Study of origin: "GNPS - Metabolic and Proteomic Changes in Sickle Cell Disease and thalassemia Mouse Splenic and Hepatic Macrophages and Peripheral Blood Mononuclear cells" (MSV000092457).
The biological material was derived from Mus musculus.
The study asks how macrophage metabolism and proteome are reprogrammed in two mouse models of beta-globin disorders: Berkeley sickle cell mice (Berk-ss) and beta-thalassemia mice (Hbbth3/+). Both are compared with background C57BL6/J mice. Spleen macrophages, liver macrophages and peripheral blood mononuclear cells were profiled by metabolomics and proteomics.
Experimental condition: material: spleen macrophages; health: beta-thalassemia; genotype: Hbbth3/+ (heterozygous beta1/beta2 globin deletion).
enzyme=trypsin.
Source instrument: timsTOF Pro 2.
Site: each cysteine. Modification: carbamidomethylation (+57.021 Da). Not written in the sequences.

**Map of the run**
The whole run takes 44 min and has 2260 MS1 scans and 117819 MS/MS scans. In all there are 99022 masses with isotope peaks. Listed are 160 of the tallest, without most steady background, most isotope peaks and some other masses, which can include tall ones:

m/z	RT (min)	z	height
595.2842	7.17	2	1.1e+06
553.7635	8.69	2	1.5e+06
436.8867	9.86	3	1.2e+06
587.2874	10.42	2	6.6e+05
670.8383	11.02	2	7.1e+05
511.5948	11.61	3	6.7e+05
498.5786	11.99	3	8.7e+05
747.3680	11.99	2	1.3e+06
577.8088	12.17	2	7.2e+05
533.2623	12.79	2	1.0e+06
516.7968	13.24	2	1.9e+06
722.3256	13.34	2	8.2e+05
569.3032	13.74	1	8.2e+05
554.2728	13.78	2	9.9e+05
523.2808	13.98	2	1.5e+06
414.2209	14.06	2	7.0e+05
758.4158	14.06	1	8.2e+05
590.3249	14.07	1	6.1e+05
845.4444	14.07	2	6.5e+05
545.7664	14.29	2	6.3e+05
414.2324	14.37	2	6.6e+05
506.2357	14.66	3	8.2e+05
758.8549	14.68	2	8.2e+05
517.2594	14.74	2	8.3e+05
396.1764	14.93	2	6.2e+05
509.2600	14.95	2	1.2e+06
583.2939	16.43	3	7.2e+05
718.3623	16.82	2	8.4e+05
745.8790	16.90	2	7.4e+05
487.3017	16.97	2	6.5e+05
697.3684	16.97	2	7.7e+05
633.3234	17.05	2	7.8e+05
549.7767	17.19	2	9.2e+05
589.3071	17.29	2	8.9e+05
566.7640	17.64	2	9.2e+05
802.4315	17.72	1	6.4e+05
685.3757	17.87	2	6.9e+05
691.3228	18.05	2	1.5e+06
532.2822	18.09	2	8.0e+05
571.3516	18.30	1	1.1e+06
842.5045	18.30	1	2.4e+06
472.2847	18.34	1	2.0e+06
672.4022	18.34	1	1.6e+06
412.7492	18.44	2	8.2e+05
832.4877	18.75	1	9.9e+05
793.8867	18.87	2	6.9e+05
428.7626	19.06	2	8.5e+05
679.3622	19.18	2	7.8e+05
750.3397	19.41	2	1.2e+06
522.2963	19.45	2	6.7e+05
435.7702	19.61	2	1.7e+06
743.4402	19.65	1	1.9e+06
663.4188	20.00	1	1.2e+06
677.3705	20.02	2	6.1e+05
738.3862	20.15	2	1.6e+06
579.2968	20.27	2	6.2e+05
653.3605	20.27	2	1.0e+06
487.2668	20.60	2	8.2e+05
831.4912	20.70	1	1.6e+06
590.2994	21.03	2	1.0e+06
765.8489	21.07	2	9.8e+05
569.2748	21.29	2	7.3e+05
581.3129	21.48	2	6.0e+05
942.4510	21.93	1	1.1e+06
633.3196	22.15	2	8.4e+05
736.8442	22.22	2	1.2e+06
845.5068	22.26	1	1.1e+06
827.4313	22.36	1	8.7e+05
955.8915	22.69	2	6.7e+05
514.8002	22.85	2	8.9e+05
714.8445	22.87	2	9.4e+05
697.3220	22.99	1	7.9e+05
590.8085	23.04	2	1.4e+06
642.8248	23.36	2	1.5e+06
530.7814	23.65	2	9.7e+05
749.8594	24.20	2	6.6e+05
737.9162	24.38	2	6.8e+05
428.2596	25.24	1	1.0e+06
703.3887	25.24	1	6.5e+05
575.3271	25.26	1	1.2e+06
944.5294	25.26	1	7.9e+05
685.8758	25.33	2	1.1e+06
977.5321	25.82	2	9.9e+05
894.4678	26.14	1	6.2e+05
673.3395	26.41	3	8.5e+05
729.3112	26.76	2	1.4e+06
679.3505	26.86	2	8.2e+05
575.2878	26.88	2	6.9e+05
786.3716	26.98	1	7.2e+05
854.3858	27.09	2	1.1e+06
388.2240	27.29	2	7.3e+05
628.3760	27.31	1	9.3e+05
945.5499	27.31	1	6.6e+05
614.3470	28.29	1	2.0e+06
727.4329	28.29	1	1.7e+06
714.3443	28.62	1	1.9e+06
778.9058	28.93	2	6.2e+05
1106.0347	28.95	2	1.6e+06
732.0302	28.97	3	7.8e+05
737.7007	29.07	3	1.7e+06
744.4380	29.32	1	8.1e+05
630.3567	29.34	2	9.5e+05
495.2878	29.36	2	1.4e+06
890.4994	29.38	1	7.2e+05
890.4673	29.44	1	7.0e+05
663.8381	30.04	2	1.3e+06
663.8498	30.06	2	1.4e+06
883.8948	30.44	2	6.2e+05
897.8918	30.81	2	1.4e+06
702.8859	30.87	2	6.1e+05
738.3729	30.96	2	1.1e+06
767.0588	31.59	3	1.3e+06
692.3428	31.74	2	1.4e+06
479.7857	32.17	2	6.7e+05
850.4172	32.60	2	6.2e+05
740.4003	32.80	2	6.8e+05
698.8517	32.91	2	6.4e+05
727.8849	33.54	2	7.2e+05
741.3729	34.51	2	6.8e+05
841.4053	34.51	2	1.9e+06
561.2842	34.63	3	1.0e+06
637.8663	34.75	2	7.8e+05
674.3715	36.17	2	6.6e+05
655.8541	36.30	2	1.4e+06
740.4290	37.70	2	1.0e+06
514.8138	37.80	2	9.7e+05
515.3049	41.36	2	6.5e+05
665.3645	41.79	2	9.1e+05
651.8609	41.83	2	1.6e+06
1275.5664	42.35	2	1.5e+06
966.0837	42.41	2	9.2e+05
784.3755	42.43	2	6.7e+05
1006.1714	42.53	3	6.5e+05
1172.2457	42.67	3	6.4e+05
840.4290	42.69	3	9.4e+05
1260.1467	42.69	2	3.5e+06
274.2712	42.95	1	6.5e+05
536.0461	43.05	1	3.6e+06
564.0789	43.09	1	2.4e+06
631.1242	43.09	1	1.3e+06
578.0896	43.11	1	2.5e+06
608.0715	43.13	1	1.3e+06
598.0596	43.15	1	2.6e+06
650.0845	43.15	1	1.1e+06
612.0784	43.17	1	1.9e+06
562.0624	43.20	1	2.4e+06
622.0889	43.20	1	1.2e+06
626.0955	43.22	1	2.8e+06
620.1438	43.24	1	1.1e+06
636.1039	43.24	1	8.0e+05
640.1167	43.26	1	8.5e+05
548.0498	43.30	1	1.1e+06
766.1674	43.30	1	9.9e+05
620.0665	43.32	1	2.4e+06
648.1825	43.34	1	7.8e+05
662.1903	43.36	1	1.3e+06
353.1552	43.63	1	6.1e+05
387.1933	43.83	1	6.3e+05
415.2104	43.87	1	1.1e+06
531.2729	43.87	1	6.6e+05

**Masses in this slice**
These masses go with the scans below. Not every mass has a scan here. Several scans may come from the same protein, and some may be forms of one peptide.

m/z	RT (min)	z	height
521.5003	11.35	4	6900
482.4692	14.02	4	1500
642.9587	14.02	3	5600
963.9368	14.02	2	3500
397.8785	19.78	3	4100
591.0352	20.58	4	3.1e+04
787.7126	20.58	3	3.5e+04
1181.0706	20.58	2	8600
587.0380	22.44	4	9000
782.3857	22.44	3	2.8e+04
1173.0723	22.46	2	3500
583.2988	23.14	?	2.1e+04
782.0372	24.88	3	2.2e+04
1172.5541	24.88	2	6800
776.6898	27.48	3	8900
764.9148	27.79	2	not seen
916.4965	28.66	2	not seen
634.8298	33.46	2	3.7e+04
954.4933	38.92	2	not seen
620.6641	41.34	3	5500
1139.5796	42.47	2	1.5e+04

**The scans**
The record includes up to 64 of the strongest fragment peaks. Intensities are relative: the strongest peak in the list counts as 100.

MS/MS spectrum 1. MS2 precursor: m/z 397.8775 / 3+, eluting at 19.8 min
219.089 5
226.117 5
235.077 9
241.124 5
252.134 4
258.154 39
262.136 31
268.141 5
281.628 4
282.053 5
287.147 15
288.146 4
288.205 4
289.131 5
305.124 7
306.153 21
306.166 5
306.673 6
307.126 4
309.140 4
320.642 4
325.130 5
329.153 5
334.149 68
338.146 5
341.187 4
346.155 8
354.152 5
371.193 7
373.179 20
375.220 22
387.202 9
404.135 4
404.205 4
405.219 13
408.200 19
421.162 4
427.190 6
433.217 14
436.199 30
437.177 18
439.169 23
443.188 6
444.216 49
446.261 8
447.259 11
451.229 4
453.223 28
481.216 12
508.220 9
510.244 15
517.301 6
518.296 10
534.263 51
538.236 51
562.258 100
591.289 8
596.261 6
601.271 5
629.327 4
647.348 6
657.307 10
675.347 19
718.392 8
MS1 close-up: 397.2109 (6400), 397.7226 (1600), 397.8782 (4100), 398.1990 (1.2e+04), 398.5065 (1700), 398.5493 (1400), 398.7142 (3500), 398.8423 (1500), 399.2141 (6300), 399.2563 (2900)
Proposed peptide: FREELAALDK (probable, 90%)
Source protein: Polyunsaturated fatty acid lipoxygenase ALOX15 (Alox15, P39654)
Fragment ions: 562.258 b4; 534.263 a4; 262.136 y2; 375.220 y3; 675.347 b5; 287.147 b2-NH3; 433.217 b3; 405.219 a3; 446.261 y4; 371.193 int(AALD); 647.348 a5; 517.301 y5; 281.628 b4++

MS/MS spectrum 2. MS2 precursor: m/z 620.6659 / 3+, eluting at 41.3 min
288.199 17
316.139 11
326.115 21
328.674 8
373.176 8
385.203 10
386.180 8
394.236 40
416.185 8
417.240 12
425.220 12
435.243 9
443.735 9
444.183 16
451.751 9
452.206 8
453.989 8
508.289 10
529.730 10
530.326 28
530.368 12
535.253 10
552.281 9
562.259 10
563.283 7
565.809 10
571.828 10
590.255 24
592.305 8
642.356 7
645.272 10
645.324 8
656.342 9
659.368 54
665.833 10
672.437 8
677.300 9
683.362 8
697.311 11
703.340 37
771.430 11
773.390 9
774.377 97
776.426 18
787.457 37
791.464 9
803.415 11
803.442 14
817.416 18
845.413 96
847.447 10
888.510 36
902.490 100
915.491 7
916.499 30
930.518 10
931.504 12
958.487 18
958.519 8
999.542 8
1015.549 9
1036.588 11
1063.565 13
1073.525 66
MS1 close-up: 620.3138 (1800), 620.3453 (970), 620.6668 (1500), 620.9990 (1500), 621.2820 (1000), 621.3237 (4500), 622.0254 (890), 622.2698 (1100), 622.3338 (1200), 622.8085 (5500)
Proposed peptide: (fo)-FREELAALDKEIEIR (uncertain, 45%)
Source protein: Polyunsaturated fatty acid lipoxygenase ALOX15 (Alox15, P39654), if the peptide is right
Fragment ions: 902.490 y7; 774.377 b6; 845.413 b7; 1073.525 b9; 659.368 y5; 394.236 y6++; 787.457 y6; 703.340 b5; 530.326 y4; 590.255 b4; 817.416 a7; 958.487 b8; 288.199 y2; 444.183 b3-NH3; 417.240 y3; 385.203 int(ELAA); 508.289 y8++; 665.833 b11++; 562.259 a4; 451.751 y7++; 592.305 b10-H2O++

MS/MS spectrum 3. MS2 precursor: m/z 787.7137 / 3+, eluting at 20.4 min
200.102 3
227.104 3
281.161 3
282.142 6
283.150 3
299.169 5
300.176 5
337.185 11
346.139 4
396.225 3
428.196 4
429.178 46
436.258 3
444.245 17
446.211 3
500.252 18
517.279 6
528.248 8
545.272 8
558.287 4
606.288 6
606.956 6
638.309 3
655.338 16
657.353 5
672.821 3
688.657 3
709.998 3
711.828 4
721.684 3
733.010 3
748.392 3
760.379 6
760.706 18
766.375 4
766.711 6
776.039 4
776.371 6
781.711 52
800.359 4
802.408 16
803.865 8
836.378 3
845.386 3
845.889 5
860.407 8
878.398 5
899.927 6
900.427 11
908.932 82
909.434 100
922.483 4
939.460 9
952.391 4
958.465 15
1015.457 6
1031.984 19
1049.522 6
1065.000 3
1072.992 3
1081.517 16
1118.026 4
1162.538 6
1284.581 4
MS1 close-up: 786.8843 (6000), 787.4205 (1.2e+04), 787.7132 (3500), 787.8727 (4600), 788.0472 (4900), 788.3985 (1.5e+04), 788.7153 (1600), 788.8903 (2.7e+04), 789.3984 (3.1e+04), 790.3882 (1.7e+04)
Proposed peptide: QAVM(ox)VPLGQHSEEHFPNPEAK (secure, 99%)
Source protein: Polyunsaturated fatty acid lipoxygenase ALOX15 (Alox15, P39654)
Fragment ions: 909.434 y16++ M+1; 908.932 y16++; 781.711 precursor-H2O+++; 429.178 b4-NH3; 1031.984 y18++; 444.245 y4; 1081.517 y19++; 655.338 y6; 802.408 y7; 958.465 y17++; 900.427 y16-H2O++ M+1; 939.460 y8; 803.865 y14++; 528.248 b5-NH3; 545.272 b5; 860.407 y15++; 766.711 precursor-CH4SO+++ M+1; 899.927 y16-H2O++; 1049.522 y19-CH4SO++; 517.279 a5; 282.142 b3-NH3; 845.889 b15-NH3++ M+1; 299.169 b3; 922.483 b9-H2O; 1284.581 y11; 428.196 b4-H2O; 766.375 precursor-CH4SO+++; 558.287 y5; 227.104 int(PE); 281.161 b3-H2O; 396.225 int(PLGQ); 200.102 b2; 638.309 y6-NH3; 845.386 b15-NH3++

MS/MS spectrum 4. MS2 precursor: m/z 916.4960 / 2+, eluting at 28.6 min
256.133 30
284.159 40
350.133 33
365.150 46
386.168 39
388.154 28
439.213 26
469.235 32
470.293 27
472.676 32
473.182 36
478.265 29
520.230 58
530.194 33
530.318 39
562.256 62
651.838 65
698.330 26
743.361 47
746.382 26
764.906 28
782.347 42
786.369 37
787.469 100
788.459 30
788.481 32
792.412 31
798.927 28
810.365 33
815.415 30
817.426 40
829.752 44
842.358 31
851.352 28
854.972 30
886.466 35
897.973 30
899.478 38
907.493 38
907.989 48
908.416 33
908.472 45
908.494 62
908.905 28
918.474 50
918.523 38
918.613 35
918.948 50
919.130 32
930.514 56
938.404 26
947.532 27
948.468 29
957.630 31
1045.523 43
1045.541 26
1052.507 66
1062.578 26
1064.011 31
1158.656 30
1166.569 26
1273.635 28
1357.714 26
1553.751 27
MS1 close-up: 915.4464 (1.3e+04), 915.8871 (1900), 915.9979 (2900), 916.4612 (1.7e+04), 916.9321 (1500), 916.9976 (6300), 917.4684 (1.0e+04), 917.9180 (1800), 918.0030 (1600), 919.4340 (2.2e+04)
Proposed peptide: FREELAALDKEIEIR (secure, 99%)
Source protein: Polyunsaturated fatty acid lipoxygenase ALOX15 (Alox15, P39654)
Fragment ions: 787.469 y6; 651.838 b11++; 908.494 precursor-NH3++ M+1; 562.256 b4; 930.514 b8; 907.989 precursor-NH3++; 1045.523 b9; 817.426 b7; 907.493 precursor-H2O++; 764.906 y13++; 746.382 b6

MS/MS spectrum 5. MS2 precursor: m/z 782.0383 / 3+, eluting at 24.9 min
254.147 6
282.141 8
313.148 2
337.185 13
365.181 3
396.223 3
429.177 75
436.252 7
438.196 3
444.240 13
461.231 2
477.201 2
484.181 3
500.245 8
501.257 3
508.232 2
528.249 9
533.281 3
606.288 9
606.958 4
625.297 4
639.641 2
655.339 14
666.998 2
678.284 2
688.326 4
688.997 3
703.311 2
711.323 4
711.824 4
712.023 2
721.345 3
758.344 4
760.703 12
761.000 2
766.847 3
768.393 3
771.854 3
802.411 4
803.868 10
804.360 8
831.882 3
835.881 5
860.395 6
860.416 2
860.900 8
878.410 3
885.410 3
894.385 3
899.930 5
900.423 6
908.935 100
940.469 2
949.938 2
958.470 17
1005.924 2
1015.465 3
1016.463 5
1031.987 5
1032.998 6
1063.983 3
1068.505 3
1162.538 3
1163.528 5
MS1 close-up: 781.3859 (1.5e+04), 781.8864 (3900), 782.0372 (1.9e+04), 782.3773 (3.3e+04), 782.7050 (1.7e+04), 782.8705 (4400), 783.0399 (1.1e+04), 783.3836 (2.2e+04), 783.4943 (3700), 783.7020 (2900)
Against scan 3, this peptide measures about 17.03 Da lighter. Recurring here: that scan's y4, y6, y7, y14++, y15++, y16++, y17++ and y18++. Moved by the same mass: that scan's b3 to 282.141, b5 to 528.249.
Proposed peptide: (pyro)-QAVM(ox)VPLGQHSEEHFPNPEAK (secure, 99%)
Source protein: Polyunsaturated fatty acid lipoxygenase ALOX15 (Alox15, P39654)
Fragment ions: 908.935 y16++; 429.177 b4; 958.470 y17++; 655.339 y6; 444.240 y4; 760.703 precursor-CH4SO+++; 803.868 y14++; 528.249 b5; 282.141 b3; 254.147 a3; 900.423 y16-NH3++; 1031.987 y18++; 899.930 y16-H2O++; 802.411 y7; 625.297 b6; 711.824 y12++ M+1; 711.323 y12++; 688.326 y18+++; 885.410 b16-NH3++; 396.223 int(PLGQ); 721.345 b7-NH3; 771.854 b14++; 365.181 b4-CH4SO; 1063.983 b19++; 438.196 int(PNPE); 533.281 int(PLGQH); 766.847 y13-NH3++; 1068.505 y9; 461.231 y8-H2O++; 949.938 y17-NH3++; 703.311 b13++; 860.416 y15++

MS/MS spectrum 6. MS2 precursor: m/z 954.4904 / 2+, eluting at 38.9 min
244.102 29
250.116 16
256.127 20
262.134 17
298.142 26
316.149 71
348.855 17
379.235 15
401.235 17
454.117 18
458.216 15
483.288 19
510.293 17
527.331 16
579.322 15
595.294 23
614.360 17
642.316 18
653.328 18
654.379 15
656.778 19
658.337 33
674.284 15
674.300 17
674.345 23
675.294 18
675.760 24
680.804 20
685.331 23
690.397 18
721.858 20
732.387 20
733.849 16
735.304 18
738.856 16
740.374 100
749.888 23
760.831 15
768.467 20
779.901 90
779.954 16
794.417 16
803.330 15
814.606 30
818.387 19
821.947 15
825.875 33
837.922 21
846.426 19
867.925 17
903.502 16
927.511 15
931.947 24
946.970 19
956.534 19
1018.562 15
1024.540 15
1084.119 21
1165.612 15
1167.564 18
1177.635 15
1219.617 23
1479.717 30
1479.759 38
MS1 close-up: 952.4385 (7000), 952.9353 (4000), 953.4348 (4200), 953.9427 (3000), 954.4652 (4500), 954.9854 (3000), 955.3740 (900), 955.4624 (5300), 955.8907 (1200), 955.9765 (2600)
Proposed peptide: SLDIPYEYLRPSLVEN (favoured, 65%)
Source protein: Polyunsaturated fatty acid lipoxygenase ALOX15 (Alox15, P39654) (or a close relative), if the peptide is right
Fragment ions: 740.374 y12++; 316.149 b3; 658.337 y6; 298.142 b3-H2O; 674.345 b11++; 1219.617 y10; 818.387 b7; 927.511 y8

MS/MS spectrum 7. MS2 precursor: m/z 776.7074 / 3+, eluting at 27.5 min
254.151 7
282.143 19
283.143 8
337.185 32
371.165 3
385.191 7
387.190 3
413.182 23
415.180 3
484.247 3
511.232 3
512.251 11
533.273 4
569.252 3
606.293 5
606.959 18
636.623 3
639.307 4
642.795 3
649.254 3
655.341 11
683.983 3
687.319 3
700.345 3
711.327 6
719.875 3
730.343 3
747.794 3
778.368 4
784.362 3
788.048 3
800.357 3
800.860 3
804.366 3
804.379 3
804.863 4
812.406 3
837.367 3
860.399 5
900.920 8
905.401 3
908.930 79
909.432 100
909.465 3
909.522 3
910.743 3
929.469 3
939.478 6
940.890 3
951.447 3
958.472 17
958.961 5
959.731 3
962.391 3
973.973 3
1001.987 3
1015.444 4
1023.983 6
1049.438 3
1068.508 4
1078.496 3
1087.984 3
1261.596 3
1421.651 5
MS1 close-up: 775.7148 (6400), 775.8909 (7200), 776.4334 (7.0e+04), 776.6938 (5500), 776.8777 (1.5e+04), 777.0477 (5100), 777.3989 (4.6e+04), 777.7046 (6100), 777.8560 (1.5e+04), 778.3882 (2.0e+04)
Compared with scan 5, this peptide measures about 15.99 Da lighter. Shared peaks include that scan's b3, y6, y9, y12++, y15++, y16++ and y17++. Shifted by that mass, divided by the ion's charge: scan 5's b4 to 413.182, b5 to 512.251, y18++ to 1023.983.
Proposed peptide: (pyro)-QAVMVPLGQHSEEHFPNPEAK (probable, 90%)
Source protein: Polyunsaturated fatty acid lipoxygenase ALOX15 (Alox15, P39654)
Fragment ions: 909.432 y16++ M+1; 908.930 y16++; 413.182 b4; 282.143 b3; 958.472 y17++; 655.341 y6; 512.251 b5; 254.151 a3; 385.191 a4; 711.327 y12++; 939.478 y8; 1023.983 y18++; 1421.651 y12; 860.399 y15++; 1068.508 y9; 642.795 y11++; 511.232 int(EHFP)

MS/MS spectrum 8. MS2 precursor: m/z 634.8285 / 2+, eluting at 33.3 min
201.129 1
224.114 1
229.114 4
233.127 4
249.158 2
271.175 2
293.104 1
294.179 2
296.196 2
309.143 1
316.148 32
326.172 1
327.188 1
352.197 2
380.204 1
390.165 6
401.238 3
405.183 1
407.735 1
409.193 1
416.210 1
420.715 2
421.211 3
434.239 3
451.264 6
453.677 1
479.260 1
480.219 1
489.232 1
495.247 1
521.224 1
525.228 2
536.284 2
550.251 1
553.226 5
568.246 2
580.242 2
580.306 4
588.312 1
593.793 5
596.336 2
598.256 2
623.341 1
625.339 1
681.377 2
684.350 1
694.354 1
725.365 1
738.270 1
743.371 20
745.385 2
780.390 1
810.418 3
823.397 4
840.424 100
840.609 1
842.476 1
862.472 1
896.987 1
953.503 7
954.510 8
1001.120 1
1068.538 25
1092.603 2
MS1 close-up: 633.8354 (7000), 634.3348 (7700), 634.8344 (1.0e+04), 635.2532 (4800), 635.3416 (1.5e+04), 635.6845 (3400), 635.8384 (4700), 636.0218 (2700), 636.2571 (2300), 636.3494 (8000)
Proposed peptide: SLDIPYEYLR (probable, 95%) / SLDLPYEYLR (outside chance, 5%)
Source protein: Polyunsaturated fatty acid lipoxygenase ALOX15 (Alox15, P39654) (or a close relative)
Fragment ions, taking the likeliest candidate: 840.424 y6; 316.148 b3; 1068.538 y8; 743.371 y5; 954.510 y7 M+1; 953.503 y7; 390.165 int(PYE); 451.264 y3; 553.226 int(PYEY); 580.306 y4; 823.397 y6-NH3; 434.239 y3-NH3; 420.715 y6++; 271.175 y2-NH3; 725.365 y5-H2O; 326.172 int(DIP); 489.232 int(DIPY)

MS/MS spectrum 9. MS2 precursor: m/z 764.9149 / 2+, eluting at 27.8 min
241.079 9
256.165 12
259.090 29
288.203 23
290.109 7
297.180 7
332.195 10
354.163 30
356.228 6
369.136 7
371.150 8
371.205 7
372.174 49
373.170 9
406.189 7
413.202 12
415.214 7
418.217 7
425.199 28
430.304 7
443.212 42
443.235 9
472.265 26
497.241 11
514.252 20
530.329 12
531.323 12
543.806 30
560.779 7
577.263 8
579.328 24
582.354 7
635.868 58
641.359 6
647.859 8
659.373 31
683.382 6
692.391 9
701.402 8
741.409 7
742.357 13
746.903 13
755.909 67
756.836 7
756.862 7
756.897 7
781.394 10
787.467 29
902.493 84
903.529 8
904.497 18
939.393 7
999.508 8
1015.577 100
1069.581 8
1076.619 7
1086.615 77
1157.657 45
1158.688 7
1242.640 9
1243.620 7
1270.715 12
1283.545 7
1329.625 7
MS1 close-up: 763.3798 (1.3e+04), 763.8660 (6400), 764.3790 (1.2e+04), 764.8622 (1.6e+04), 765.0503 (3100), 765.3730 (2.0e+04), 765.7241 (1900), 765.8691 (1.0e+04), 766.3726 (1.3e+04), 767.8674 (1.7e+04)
Against scan 4, the neutral mass is about 303.16 Da lighter. Shared peaks include that scan's y6. Moved by the same mass: scan 4's b4 to 259.090 (b2 here), b6 to 443.212 (b4 here), b7 to 514.252 (b5 here), b9 to 742.357 (b7 here).
Proposed peptide: EELAALDKEIEIR (secure, 99%)
Source protein: Polyunsaturated fatty acid lipoxygenase ALOX15 (Alox15, P39654)
Fragment ions: 1015.577 y8; 902.493 y7; 1086.615 y9; 755.909 precursor-H2O++; 635.868 y11++; 372.174 b3; 1157.657 y10; 443.212 b4; 659.373 y5; 543.806 y9++; 354.163 b3-H2O; 787.467 y6; 259.090 b2; 425.199 b4-H2O; 579.328 y10++; 288.203 y2; 514.252 b5; 742.357 b7; 256.165 int(LAA); 1270.715 y11; 530.329 y4; 443.235 y7-NH3++; 241.079 b2-H2O; 373.170 int(DKE); 999.508 b9; 1069.581 y9-NH3; 641.359 y5-H2O

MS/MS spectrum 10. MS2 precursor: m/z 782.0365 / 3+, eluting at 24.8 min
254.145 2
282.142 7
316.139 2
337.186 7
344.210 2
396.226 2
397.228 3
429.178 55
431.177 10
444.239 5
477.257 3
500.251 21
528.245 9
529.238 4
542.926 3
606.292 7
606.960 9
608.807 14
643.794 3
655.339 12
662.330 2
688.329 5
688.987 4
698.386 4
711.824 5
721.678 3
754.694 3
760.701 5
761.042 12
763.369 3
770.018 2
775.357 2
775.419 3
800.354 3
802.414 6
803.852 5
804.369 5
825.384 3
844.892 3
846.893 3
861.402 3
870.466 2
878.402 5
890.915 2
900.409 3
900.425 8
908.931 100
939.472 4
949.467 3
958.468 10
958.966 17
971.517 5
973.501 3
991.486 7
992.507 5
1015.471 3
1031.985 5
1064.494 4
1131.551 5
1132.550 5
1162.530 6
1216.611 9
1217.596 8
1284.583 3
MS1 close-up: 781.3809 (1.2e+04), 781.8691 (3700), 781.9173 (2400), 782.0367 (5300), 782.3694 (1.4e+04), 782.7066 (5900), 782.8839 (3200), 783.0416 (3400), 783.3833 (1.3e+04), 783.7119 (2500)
Same precursor as scan 5 and at about the same time. Shared peaks include scan 5's y4, y6, y7, y14++, y16++, y17++, y18++ and y18+++.
Proposed peptide: (pyro)-QAVM(ox)VPLGQHSEEHFPNPEAK (secure, 99%)
Source protein: Polyunsaturated fatty acid lipoxygenase ALOX15 (Alox15, P39654)
Fragment ions: 908.931 y16++; 429.178 b4; 500.251 a5; 958.966 y17++ M+1; 761.042 precursor-CH4SO+++ M+1; 655.339 y6; 958.468 y17++; 528.245 b5; 900.425 y16-NH3++; 282.142 b3; 802.414 y7; 688.329 y18+++; 1031.985 y18++; 760.701 precursor-CH4SO+++; 444.239 y4; 803.852 y14++; 939.472 y8; 949.467 y17-H2O++; 1284.583 y11; 254.145 a3; 775.357 y13++; 396.226 int(PLGQ)

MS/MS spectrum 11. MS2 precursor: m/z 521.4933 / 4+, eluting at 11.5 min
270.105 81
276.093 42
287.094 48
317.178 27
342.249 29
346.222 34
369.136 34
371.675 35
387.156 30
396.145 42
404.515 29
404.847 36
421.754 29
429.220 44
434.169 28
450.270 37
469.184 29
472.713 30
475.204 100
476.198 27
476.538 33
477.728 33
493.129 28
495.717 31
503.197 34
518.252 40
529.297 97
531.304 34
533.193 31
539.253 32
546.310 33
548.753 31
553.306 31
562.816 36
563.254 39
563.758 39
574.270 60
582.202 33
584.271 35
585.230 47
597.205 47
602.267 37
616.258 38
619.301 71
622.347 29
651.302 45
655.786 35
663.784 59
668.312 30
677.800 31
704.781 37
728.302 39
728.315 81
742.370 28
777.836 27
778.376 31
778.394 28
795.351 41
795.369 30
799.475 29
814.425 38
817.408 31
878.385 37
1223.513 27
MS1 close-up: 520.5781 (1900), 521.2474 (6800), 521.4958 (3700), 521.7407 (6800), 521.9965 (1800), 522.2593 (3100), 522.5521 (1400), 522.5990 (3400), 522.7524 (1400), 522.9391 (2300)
Proposed peptide: RDCAVKPCHSDEVPDGIK (probable, 90%)
Source protein: ERO1-like protein alpha (Ero1a, Q8R180)
Fragment ions: 475.204 a4; 529.297 y5; 728.315 b12++; 574.270 a5; 663.784 b11++; 602.267 b5; 404.847 b10+++ M+1; 503.197 b4; 817.408 y15-H2O++; 404.515 b10+++; 777.836 b13++

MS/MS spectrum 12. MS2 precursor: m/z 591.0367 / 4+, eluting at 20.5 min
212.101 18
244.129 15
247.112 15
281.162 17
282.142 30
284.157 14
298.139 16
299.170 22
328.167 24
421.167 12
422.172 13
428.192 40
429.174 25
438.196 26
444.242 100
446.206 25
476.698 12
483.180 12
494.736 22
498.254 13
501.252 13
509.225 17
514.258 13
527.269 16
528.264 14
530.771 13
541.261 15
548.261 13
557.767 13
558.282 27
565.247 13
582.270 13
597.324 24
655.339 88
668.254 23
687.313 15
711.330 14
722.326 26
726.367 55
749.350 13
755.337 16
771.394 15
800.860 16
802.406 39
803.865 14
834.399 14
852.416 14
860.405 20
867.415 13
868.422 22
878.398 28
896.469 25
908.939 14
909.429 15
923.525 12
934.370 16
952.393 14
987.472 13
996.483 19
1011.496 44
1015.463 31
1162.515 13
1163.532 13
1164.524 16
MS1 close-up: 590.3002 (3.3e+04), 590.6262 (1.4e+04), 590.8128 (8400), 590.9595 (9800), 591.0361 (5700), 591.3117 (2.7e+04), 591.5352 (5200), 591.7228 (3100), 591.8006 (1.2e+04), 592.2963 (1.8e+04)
The same neutral mass as scan 3, at another charge and at about the same time. The peaks in common include scan 3's b3, y4, y5, y6, y7, y14++, y15++ and y16++.
Proposed peptide: QAVM(ox)VPLGQHSEEHFPNPEAK (secure, 99%)
Source protein: Polyunsaturated fatty acid lipoxygenase ALOX15 (Alox15, P39654)
Fragment ions: 444.242 y4; 655.339 y6; 428.192 b4-H2O; 802.406 y7; 282.142 b3-NH3; 558.282 y5; 438.196 int(PNPE); 429.174 b4-NH3; 446.206 b4; 299.170 b3; 860.405 y15++; 281.162 b3-H2O; 298.139 int(PEA); 527.269 b5-H2O; 541.261 y5-NH3; 803.865 y14++; 711.330 y12++; 908.939 y16++; 530.771 b10-NH3++; 483.180 int(HSEE)

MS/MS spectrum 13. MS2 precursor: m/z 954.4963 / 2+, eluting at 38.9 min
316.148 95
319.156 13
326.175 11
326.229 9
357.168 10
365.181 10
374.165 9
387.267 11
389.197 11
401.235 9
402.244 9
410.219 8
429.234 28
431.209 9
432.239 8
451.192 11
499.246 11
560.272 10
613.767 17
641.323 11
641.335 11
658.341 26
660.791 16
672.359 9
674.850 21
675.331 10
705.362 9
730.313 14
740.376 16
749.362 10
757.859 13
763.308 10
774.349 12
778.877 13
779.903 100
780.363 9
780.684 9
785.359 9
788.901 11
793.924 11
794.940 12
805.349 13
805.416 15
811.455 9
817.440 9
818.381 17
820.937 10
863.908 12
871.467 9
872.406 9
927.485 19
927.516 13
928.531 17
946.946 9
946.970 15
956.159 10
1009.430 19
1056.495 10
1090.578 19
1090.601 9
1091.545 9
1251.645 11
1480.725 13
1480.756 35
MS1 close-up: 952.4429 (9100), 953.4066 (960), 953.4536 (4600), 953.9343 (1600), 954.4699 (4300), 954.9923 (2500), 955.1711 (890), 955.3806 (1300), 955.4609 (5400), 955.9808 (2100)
Against scan 8, the neutral mass is about 639.34 Da heavier. The peaks in common include scan 8's b3. Shifted by that mass, divided by the ion's charge: scan 8's y3 to 1090.578 (y9 here), y6++ to 740.376 (y12++ here).
Proposed peptide: SLDIPYEYLRPSLVEN (uncertain, 55%)
Source protein: Polyunsaturated fatty acid lipoxygenase ALOX15 (Alox15, P39654) (or a close relative), if the peptide is right
Fragment ions: 316.148 b3; 429.234 b4; 658.341 y6; 1090.578 y9; 818.381 b7; 740.376 y12++; 927.516 y8; 641.323 y6-NH3; 401.235 a4

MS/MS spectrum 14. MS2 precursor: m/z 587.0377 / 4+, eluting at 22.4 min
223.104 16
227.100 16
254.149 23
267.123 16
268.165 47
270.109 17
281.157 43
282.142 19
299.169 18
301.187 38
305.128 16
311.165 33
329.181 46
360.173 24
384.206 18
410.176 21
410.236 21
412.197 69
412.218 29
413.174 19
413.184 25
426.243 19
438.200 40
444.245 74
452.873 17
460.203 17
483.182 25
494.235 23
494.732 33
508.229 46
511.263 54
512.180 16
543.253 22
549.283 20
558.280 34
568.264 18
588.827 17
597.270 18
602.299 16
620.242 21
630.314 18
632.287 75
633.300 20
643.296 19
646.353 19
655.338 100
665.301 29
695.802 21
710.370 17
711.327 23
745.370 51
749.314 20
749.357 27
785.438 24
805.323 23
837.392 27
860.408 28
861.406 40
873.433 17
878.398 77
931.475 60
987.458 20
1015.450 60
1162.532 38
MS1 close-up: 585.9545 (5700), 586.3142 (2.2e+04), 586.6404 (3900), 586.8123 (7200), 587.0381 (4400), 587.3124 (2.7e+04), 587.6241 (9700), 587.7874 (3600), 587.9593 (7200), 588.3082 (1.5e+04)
Against scan 12, the neutral mass is about 16.00 Da lighter. The peaks in common include scan 12's b3, y4, y5, y6, y12++ and y15++.
Proposed peptide: QAVMVPLGQHSEEHFPNPEAK (probable, 90%)
Source protein: Polyunsaturated fatty acid lipoxygenase ALOX15 (Alox15, P39654)
Fragment ions: 655.338 y6; 444.245 y4; 412.197 b4-H2O; 511.263 b5-H2O; 268.165 int(PLG); 329.181 y3-H2O; 281.157 b3-H2O; 438.200 int(PNPE); 558.280 y5; 860.408 y15++; 837.392 b15-NH3++; 413.184 b4-NH3; 483.182 int(HSEE); 711.327 y12++; 410.176 int(GQHS); 282.142 b3-NH3; 426.243 y4-H2O; 630.314 b12-H2O++; 299.169 b3

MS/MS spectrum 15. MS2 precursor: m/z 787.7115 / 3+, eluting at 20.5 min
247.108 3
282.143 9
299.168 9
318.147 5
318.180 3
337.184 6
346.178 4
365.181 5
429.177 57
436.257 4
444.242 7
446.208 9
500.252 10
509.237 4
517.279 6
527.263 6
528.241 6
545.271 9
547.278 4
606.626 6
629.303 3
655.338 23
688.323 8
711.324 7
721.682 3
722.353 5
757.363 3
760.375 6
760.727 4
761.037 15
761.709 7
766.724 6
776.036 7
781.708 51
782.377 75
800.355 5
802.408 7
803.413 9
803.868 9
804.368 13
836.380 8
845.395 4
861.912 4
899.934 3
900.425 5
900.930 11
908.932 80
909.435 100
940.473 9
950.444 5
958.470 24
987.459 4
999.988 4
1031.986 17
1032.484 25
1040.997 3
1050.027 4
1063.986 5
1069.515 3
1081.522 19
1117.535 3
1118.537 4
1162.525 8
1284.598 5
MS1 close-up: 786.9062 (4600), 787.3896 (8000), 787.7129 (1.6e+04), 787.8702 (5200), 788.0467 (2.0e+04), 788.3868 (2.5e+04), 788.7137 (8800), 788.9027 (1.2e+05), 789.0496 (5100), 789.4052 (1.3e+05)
Same neutral mass as scan 12, at another charge and at about the same time. Recurring here: scan 12's b3, b4, y4, y6, y7, y12++, y14++ and y16++.
Proposed peptide: QAVM(ox)VPLGQHSEEHFPNPEAK (secure, 99%)
Source protein: Polyunsaturated fatty acid lipoxygenase ALOX15 (Alox15, P39654)
Fragment ions: 909.435 y16++ M+1; 908.932 y16++; 429.177 b4-NH3; 781.708 precursor-H2O+++; 1032.484 y18++ M+1; 958.470 y17++; 655.338 y6; 1081.522 y19++; 1031.986 y18++; 804.368 y14++ M+1; 900.930 y16-NH3++ M+1; 299.168 b3; 282.143 b3-NH3; 803.868 y14++; 940.473 b9; 545.271 b5; 446.208 b4; 688.323 y18+++; 444.242 y4; 802.408 y7; 711.324 y12++; 527.263 b5-H2O; 528.241 b5-NH3; 517.279 a5; 318.147 int(AVM(ox)); 1284.598 y11; 900.425 y16-NH3++; 1063.986 b19-NH3++; 950.444 b17-H2O++; 999.988 y18-CH4SO++; 346.178 int(VM(ox)V); 509.237 int(PNPEA); 845.395 b15-NH3++; 247.108 int(VM(ox)); 899.934 y16-H2O++

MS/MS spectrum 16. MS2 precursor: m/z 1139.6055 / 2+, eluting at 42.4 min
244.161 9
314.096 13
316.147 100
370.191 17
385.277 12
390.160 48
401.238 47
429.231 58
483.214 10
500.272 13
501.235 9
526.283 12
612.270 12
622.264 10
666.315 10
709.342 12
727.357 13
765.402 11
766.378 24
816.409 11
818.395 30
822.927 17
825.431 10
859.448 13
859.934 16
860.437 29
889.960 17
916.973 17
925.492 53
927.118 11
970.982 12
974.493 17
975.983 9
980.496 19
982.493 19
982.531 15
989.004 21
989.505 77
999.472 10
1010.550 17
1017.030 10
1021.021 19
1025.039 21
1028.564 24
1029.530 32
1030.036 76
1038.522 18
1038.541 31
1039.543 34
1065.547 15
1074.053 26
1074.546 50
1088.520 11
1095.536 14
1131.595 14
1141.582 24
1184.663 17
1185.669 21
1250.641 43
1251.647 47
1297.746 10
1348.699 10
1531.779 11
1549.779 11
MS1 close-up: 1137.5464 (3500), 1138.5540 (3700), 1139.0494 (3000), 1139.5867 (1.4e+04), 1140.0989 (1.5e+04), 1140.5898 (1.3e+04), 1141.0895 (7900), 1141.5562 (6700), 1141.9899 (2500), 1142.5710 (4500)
Proposed peptide: SLDIPYEYLRPSLVENSVAI (secure, 99%)
Source protein: Polyunsaturated fatty acid lipoxygenase ALOX15 (Alox15, P39654)
Fragment ions: 316.147 b3; 1030.036 b18-NH3++; 429.231 b4; 925.492 y16++; 1074.546 b19++ M+1; 401.238 a4; 1251.647 b10 M+1; 1250.641 b10; 1039.543 y18++; 1029.530 b18-H2O++; 1038.541 b18++; 818.395 b7; 1074.053 b19++; 1028.564 y10; 989.004 b17++; 1185.669 y11 M+1; 980.496 b17-NH3++; 1184.663 y11; 916.973 y16-NH3++; 1010.550 y10-H2O; 1065.547 b19-NH3++; 709.342 b12-NH3++; 526.283 b5; 765.402 b13-H2O++; 1297.746 y12; 666.315 int(PYEYL)

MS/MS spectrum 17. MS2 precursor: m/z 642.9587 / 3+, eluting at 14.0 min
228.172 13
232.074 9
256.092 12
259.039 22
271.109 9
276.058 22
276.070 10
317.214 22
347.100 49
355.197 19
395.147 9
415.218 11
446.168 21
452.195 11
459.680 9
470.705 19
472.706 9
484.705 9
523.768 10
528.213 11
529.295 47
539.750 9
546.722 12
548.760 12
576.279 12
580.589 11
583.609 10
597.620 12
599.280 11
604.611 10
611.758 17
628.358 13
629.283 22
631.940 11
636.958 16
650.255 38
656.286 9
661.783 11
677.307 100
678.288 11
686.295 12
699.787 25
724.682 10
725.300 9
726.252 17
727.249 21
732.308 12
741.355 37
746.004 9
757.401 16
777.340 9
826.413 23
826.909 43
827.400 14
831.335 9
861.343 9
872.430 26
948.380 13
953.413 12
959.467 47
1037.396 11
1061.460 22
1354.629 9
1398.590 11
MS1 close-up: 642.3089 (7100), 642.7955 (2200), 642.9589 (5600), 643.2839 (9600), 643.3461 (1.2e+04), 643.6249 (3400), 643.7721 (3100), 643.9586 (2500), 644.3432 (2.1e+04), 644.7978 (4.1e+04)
Against scan 11, the neutral mass is about 156.09 Da lighter. Shared peaks include scan 11's y5. Moved by the same mass, divided by the ion's charge: that scan's b4 to 347.100 (b3 here), b5 to 446.168 (b4 here), b12++ to 650.255 (b11++ here), b13++ to 699.787 (b12++ here).
Proposed peptide: DCAVKPCHSDEVPDGIK (secure, 99%)
Source protein: ERO1-like protein alpha (Ero1a, Q8R180)
Fragment ions: 677.307 y12++; 347.100 b3; 529.295 y5; 959.467 y9; 826.909 y15++ M+1; 650.255 b11++; 741.355 y13++; 872.430 y8; 699.787 b12++; 826.413 y15++; 317.214 y3; 446.168 b4; 636.958 precursor-H2O+++; 757.401 y7; 628.358 y6; 548.760 y10++; 415.218 y4-NH3; 1398.590 b12; 528.213 b9++; 276.070 b2; 604.611 y16+++; 484.705 b8++; 831.335 b7; 232.074 int(CA); 539.750 y10-H2O++; 395.147 int(PCH)

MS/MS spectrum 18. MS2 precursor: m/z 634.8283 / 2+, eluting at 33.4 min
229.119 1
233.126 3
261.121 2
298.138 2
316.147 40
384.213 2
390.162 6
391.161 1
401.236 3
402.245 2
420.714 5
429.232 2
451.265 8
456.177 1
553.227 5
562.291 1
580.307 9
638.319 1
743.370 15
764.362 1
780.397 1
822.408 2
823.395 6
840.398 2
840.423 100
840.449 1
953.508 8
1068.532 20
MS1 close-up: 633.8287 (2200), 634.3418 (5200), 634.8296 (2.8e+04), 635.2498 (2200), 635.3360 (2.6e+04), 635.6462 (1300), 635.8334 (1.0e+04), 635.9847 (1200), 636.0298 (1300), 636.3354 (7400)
The same precursor as scan 8 and at about the same time. Shared peaks include that scan's b3, y3, y4, y5, y6, y6++, y7 and y8.
Proposed peptide: SLDIPYEYLR (probable, 95%) / SLDLPYEYLR (outside chance, 5%)
Source protein: Polyunsaturated fatty acid lipoxygenase ALOX15 (Alox15, P39654) (or a close relative)
Fragment ions, taking the likeliest candidate: 840.423 y6; 316.147 b3; 1068.532 y8; 743.370 y5; 580.307 y4; 953.508 y7; 451.265 y3; 390.162 int(PYE); 823.395 y6-NH3; 420.714 y6++; 553.227 int(PYEY); 233.126 int(PY-CO); 401.236 a4; 261.121 int(PY); 822.408 y6-H2O; 298.138 b3-H2O; 429.232 b4; 562.291 y4-H2O; 456.177 int(YEY); 229.119 int(LD)

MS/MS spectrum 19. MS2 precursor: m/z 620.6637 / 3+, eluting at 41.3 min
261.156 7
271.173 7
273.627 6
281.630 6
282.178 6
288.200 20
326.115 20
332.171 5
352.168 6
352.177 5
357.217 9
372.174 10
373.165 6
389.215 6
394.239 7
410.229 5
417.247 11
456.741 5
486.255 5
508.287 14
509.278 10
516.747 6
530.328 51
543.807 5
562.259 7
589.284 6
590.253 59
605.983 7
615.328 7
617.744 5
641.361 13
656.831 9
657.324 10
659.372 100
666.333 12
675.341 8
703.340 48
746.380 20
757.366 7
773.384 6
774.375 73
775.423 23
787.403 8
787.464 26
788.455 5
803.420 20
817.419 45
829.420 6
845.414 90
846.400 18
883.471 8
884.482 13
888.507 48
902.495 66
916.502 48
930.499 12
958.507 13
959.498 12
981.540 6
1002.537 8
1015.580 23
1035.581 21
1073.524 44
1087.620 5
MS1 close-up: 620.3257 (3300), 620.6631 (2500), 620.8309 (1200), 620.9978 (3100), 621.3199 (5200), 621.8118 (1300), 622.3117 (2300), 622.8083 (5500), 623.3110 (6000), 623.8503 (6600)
Compared with scan 4, this peptide measures about 27.99 Da heavier. Recurring here: that scan's y6. Moved by the same mass: that scan's b4 to 590.253, b6 to 774.375, b7 to 845.414, b8 to 958.507, b9 to 1073.524.
Proposed peptide: (fo)-FREELAALDKEIEIR (favoured, 75%)
Source protein: Polyunsaturated fatty acid lipoxygenase ALOX15 (Alox15, P39654), if the peptide is right
Fragment ions: 659.372 y5; 845.414 b7; 774.375 b6; 902.495 y7; 590.253 b4; 530.328 y4; 703.340 b5; 817.419 a7; 1073.524 b9; 787.464 y6; 1015.580 y8; 746.380 a6; 288.200 y2; 508.287 y8++; 958.507 b8; 641.361 y5-H2O; 884.482 y7-H2O; 930.499 precursor++; 417.247 y3; 657.324 b11-NH3++; 372.174 int(EEL); 656.831 b11-H2O++; 675.341 a5; 394.239 y6++; 562.259 a4; 271.173 y2-NH3; 352.177 b5++; 486.255 int(LDKE); 332.171 b2; 543.807 y9++

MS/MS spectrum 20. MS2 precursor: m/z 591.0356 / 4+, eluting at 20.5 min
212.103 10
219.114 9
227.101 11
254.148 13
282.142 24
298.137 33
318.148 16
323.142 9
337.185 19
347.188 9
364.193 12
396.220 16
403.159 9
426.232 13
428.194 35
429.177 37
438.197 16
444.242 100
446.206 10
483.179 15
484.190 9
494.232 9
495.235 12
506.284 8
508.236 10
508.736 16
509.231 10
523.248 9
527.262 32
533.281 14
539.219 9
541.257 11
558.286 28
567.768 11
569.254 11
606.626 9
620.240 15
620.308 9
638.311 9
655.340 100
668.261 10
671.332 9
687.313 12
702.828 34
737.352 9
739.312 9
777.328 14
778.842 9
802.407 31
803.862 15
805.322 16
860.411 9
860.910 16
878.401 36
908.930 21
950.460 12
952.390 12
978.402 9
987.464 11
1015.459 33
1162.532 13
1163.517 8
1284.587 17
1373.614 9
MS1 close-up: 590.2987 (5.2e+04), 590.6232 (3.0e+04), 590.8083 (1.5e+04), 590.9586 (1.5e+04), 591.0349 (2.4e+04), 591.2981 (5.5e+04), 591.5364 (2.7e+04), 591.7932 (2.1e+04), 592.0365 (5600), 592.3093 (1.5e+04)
The same neutral mass as scan 15, at another charge and at about the same time. The peaks in common include that scan's b4, y4, y6, y7, y11, y14++ and y16++.
Proposed peptide: QAVM(ox)VPLGQHSEEHFPNPEAK (secure, 99%)
Source protein: Polyunsaturated fatty acid lipoxygenase ALOX15 (Alox15, P39654)
Fragment ions: 655.340 y6; 444.242 y4; 429.177 b4-NH3; 428.194 b4-H2O; 702.828 b13-H2O++; 298.137 int(PEA); 527.262 b5-H2O; 802.407 y7; 558.286 y5; 282.142 b3-NH3; 908.930 y16++; 1284.587 y11; 438.197 int(PNPE); 860.910 y15++ M+1; 318.148 int(AVM(ox)); 396.220 int(PLGQ); 483.179 int(HSEE); 803.862 y14++; 533.281 int(PLGQH); 426.232 y4-H2O; 227.101 int(PE); 541.257 y5-NH3; 212.103 int(PN); 509.231 int(PNPEA); 446.206 b4; 638.311 y6-NH3; 347.188 y3; 323.142 int(GQH); 860.411 y15++

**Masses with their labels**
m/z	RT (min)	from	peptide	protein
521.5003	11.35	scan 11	RDCAVKPCHSDEVPDGIK	Ero1a
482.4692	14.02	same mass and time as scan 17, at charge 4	DCAVKPCHSDEVPDGIK	Ero1a
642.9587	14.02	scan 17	DCAVKPCHSDEVPDGIK	Ero1a
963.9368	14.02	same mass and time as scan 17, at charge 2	DCAVKPCHSDEVPDGIK	Ero1a
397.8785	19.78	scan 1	FREELAALDK	Alox15
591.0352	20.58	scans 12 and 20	QAVM(ox)VPLGQHSEEHFPNPEAK	Alox15
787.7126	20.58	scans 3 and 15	QAVM(ox)VPLGQHSEEHFPNPEAK	Alox15
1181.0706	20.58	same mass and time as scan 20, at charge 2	QAVM(ox)VPLGQHSEEHFPNPEAK	Alox15
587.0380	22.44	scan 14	QAVMVPLGQHSEEHFPNPEAK	Alox15
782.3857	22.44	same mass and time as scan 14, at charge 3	QAVMVPLGQHSEEHFPNPEAK	Alox15
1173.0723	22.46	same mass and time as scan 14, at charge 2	QAVMVPLGQHSEEHFPNPEAK	Alox15
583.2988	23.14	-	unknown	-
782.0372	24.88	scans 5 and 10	(pyro)-QAVM(ox)VPLGQHSEEHFPNPEAK	Alox15
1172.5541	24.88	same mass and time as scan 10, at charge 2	(pyro)-QAVM(ox)VPLGQHSEEHFPNPEAK	Alox15
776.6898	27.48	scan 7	(pyro)-QAVMVPLGQHSEEHFPNPEAK	Alox15
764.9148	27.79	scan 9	EELAALDKEIEIR	Alox15
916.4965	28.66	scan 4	FREELAALDKEIEIR	Alox15
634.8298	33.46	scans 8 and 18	SLDIPYEYLR	Alox15 (or a close relative)
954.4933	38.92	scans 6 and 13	SLDIPYEYLRPSLVEN (uncertain)	Alox15 (or a close relative), if the peptide is right
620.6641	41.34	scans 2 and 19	(fo)-FREELAALDKEIEIR (uncertain)	Alox15, if the peptide is right
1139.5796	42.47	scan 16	SLDIPYEYLRPSLVENSVAI	Alox15

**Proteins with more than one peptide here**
- Scans 1, 3, 4, 5, 7, 8, 9, 10, 12, 14, 15, 16, 18 and 20: 6 peptides of Polyunsaturated fatty acid lipoxygenase ALOX15 (Alox15, P39654). These scans cover residues 601-621, 627-641 and 644-663 of its 663 residues. 1 of the peptides could also come from a close relative. Scans 2, 6, 13 and 19 may belong here too.
- Scans 11 and 17: 2 peptides of ERO1-like protein alpha (Ero1a, Q8R180). These scans cover residues 97-114 of its 464 residues.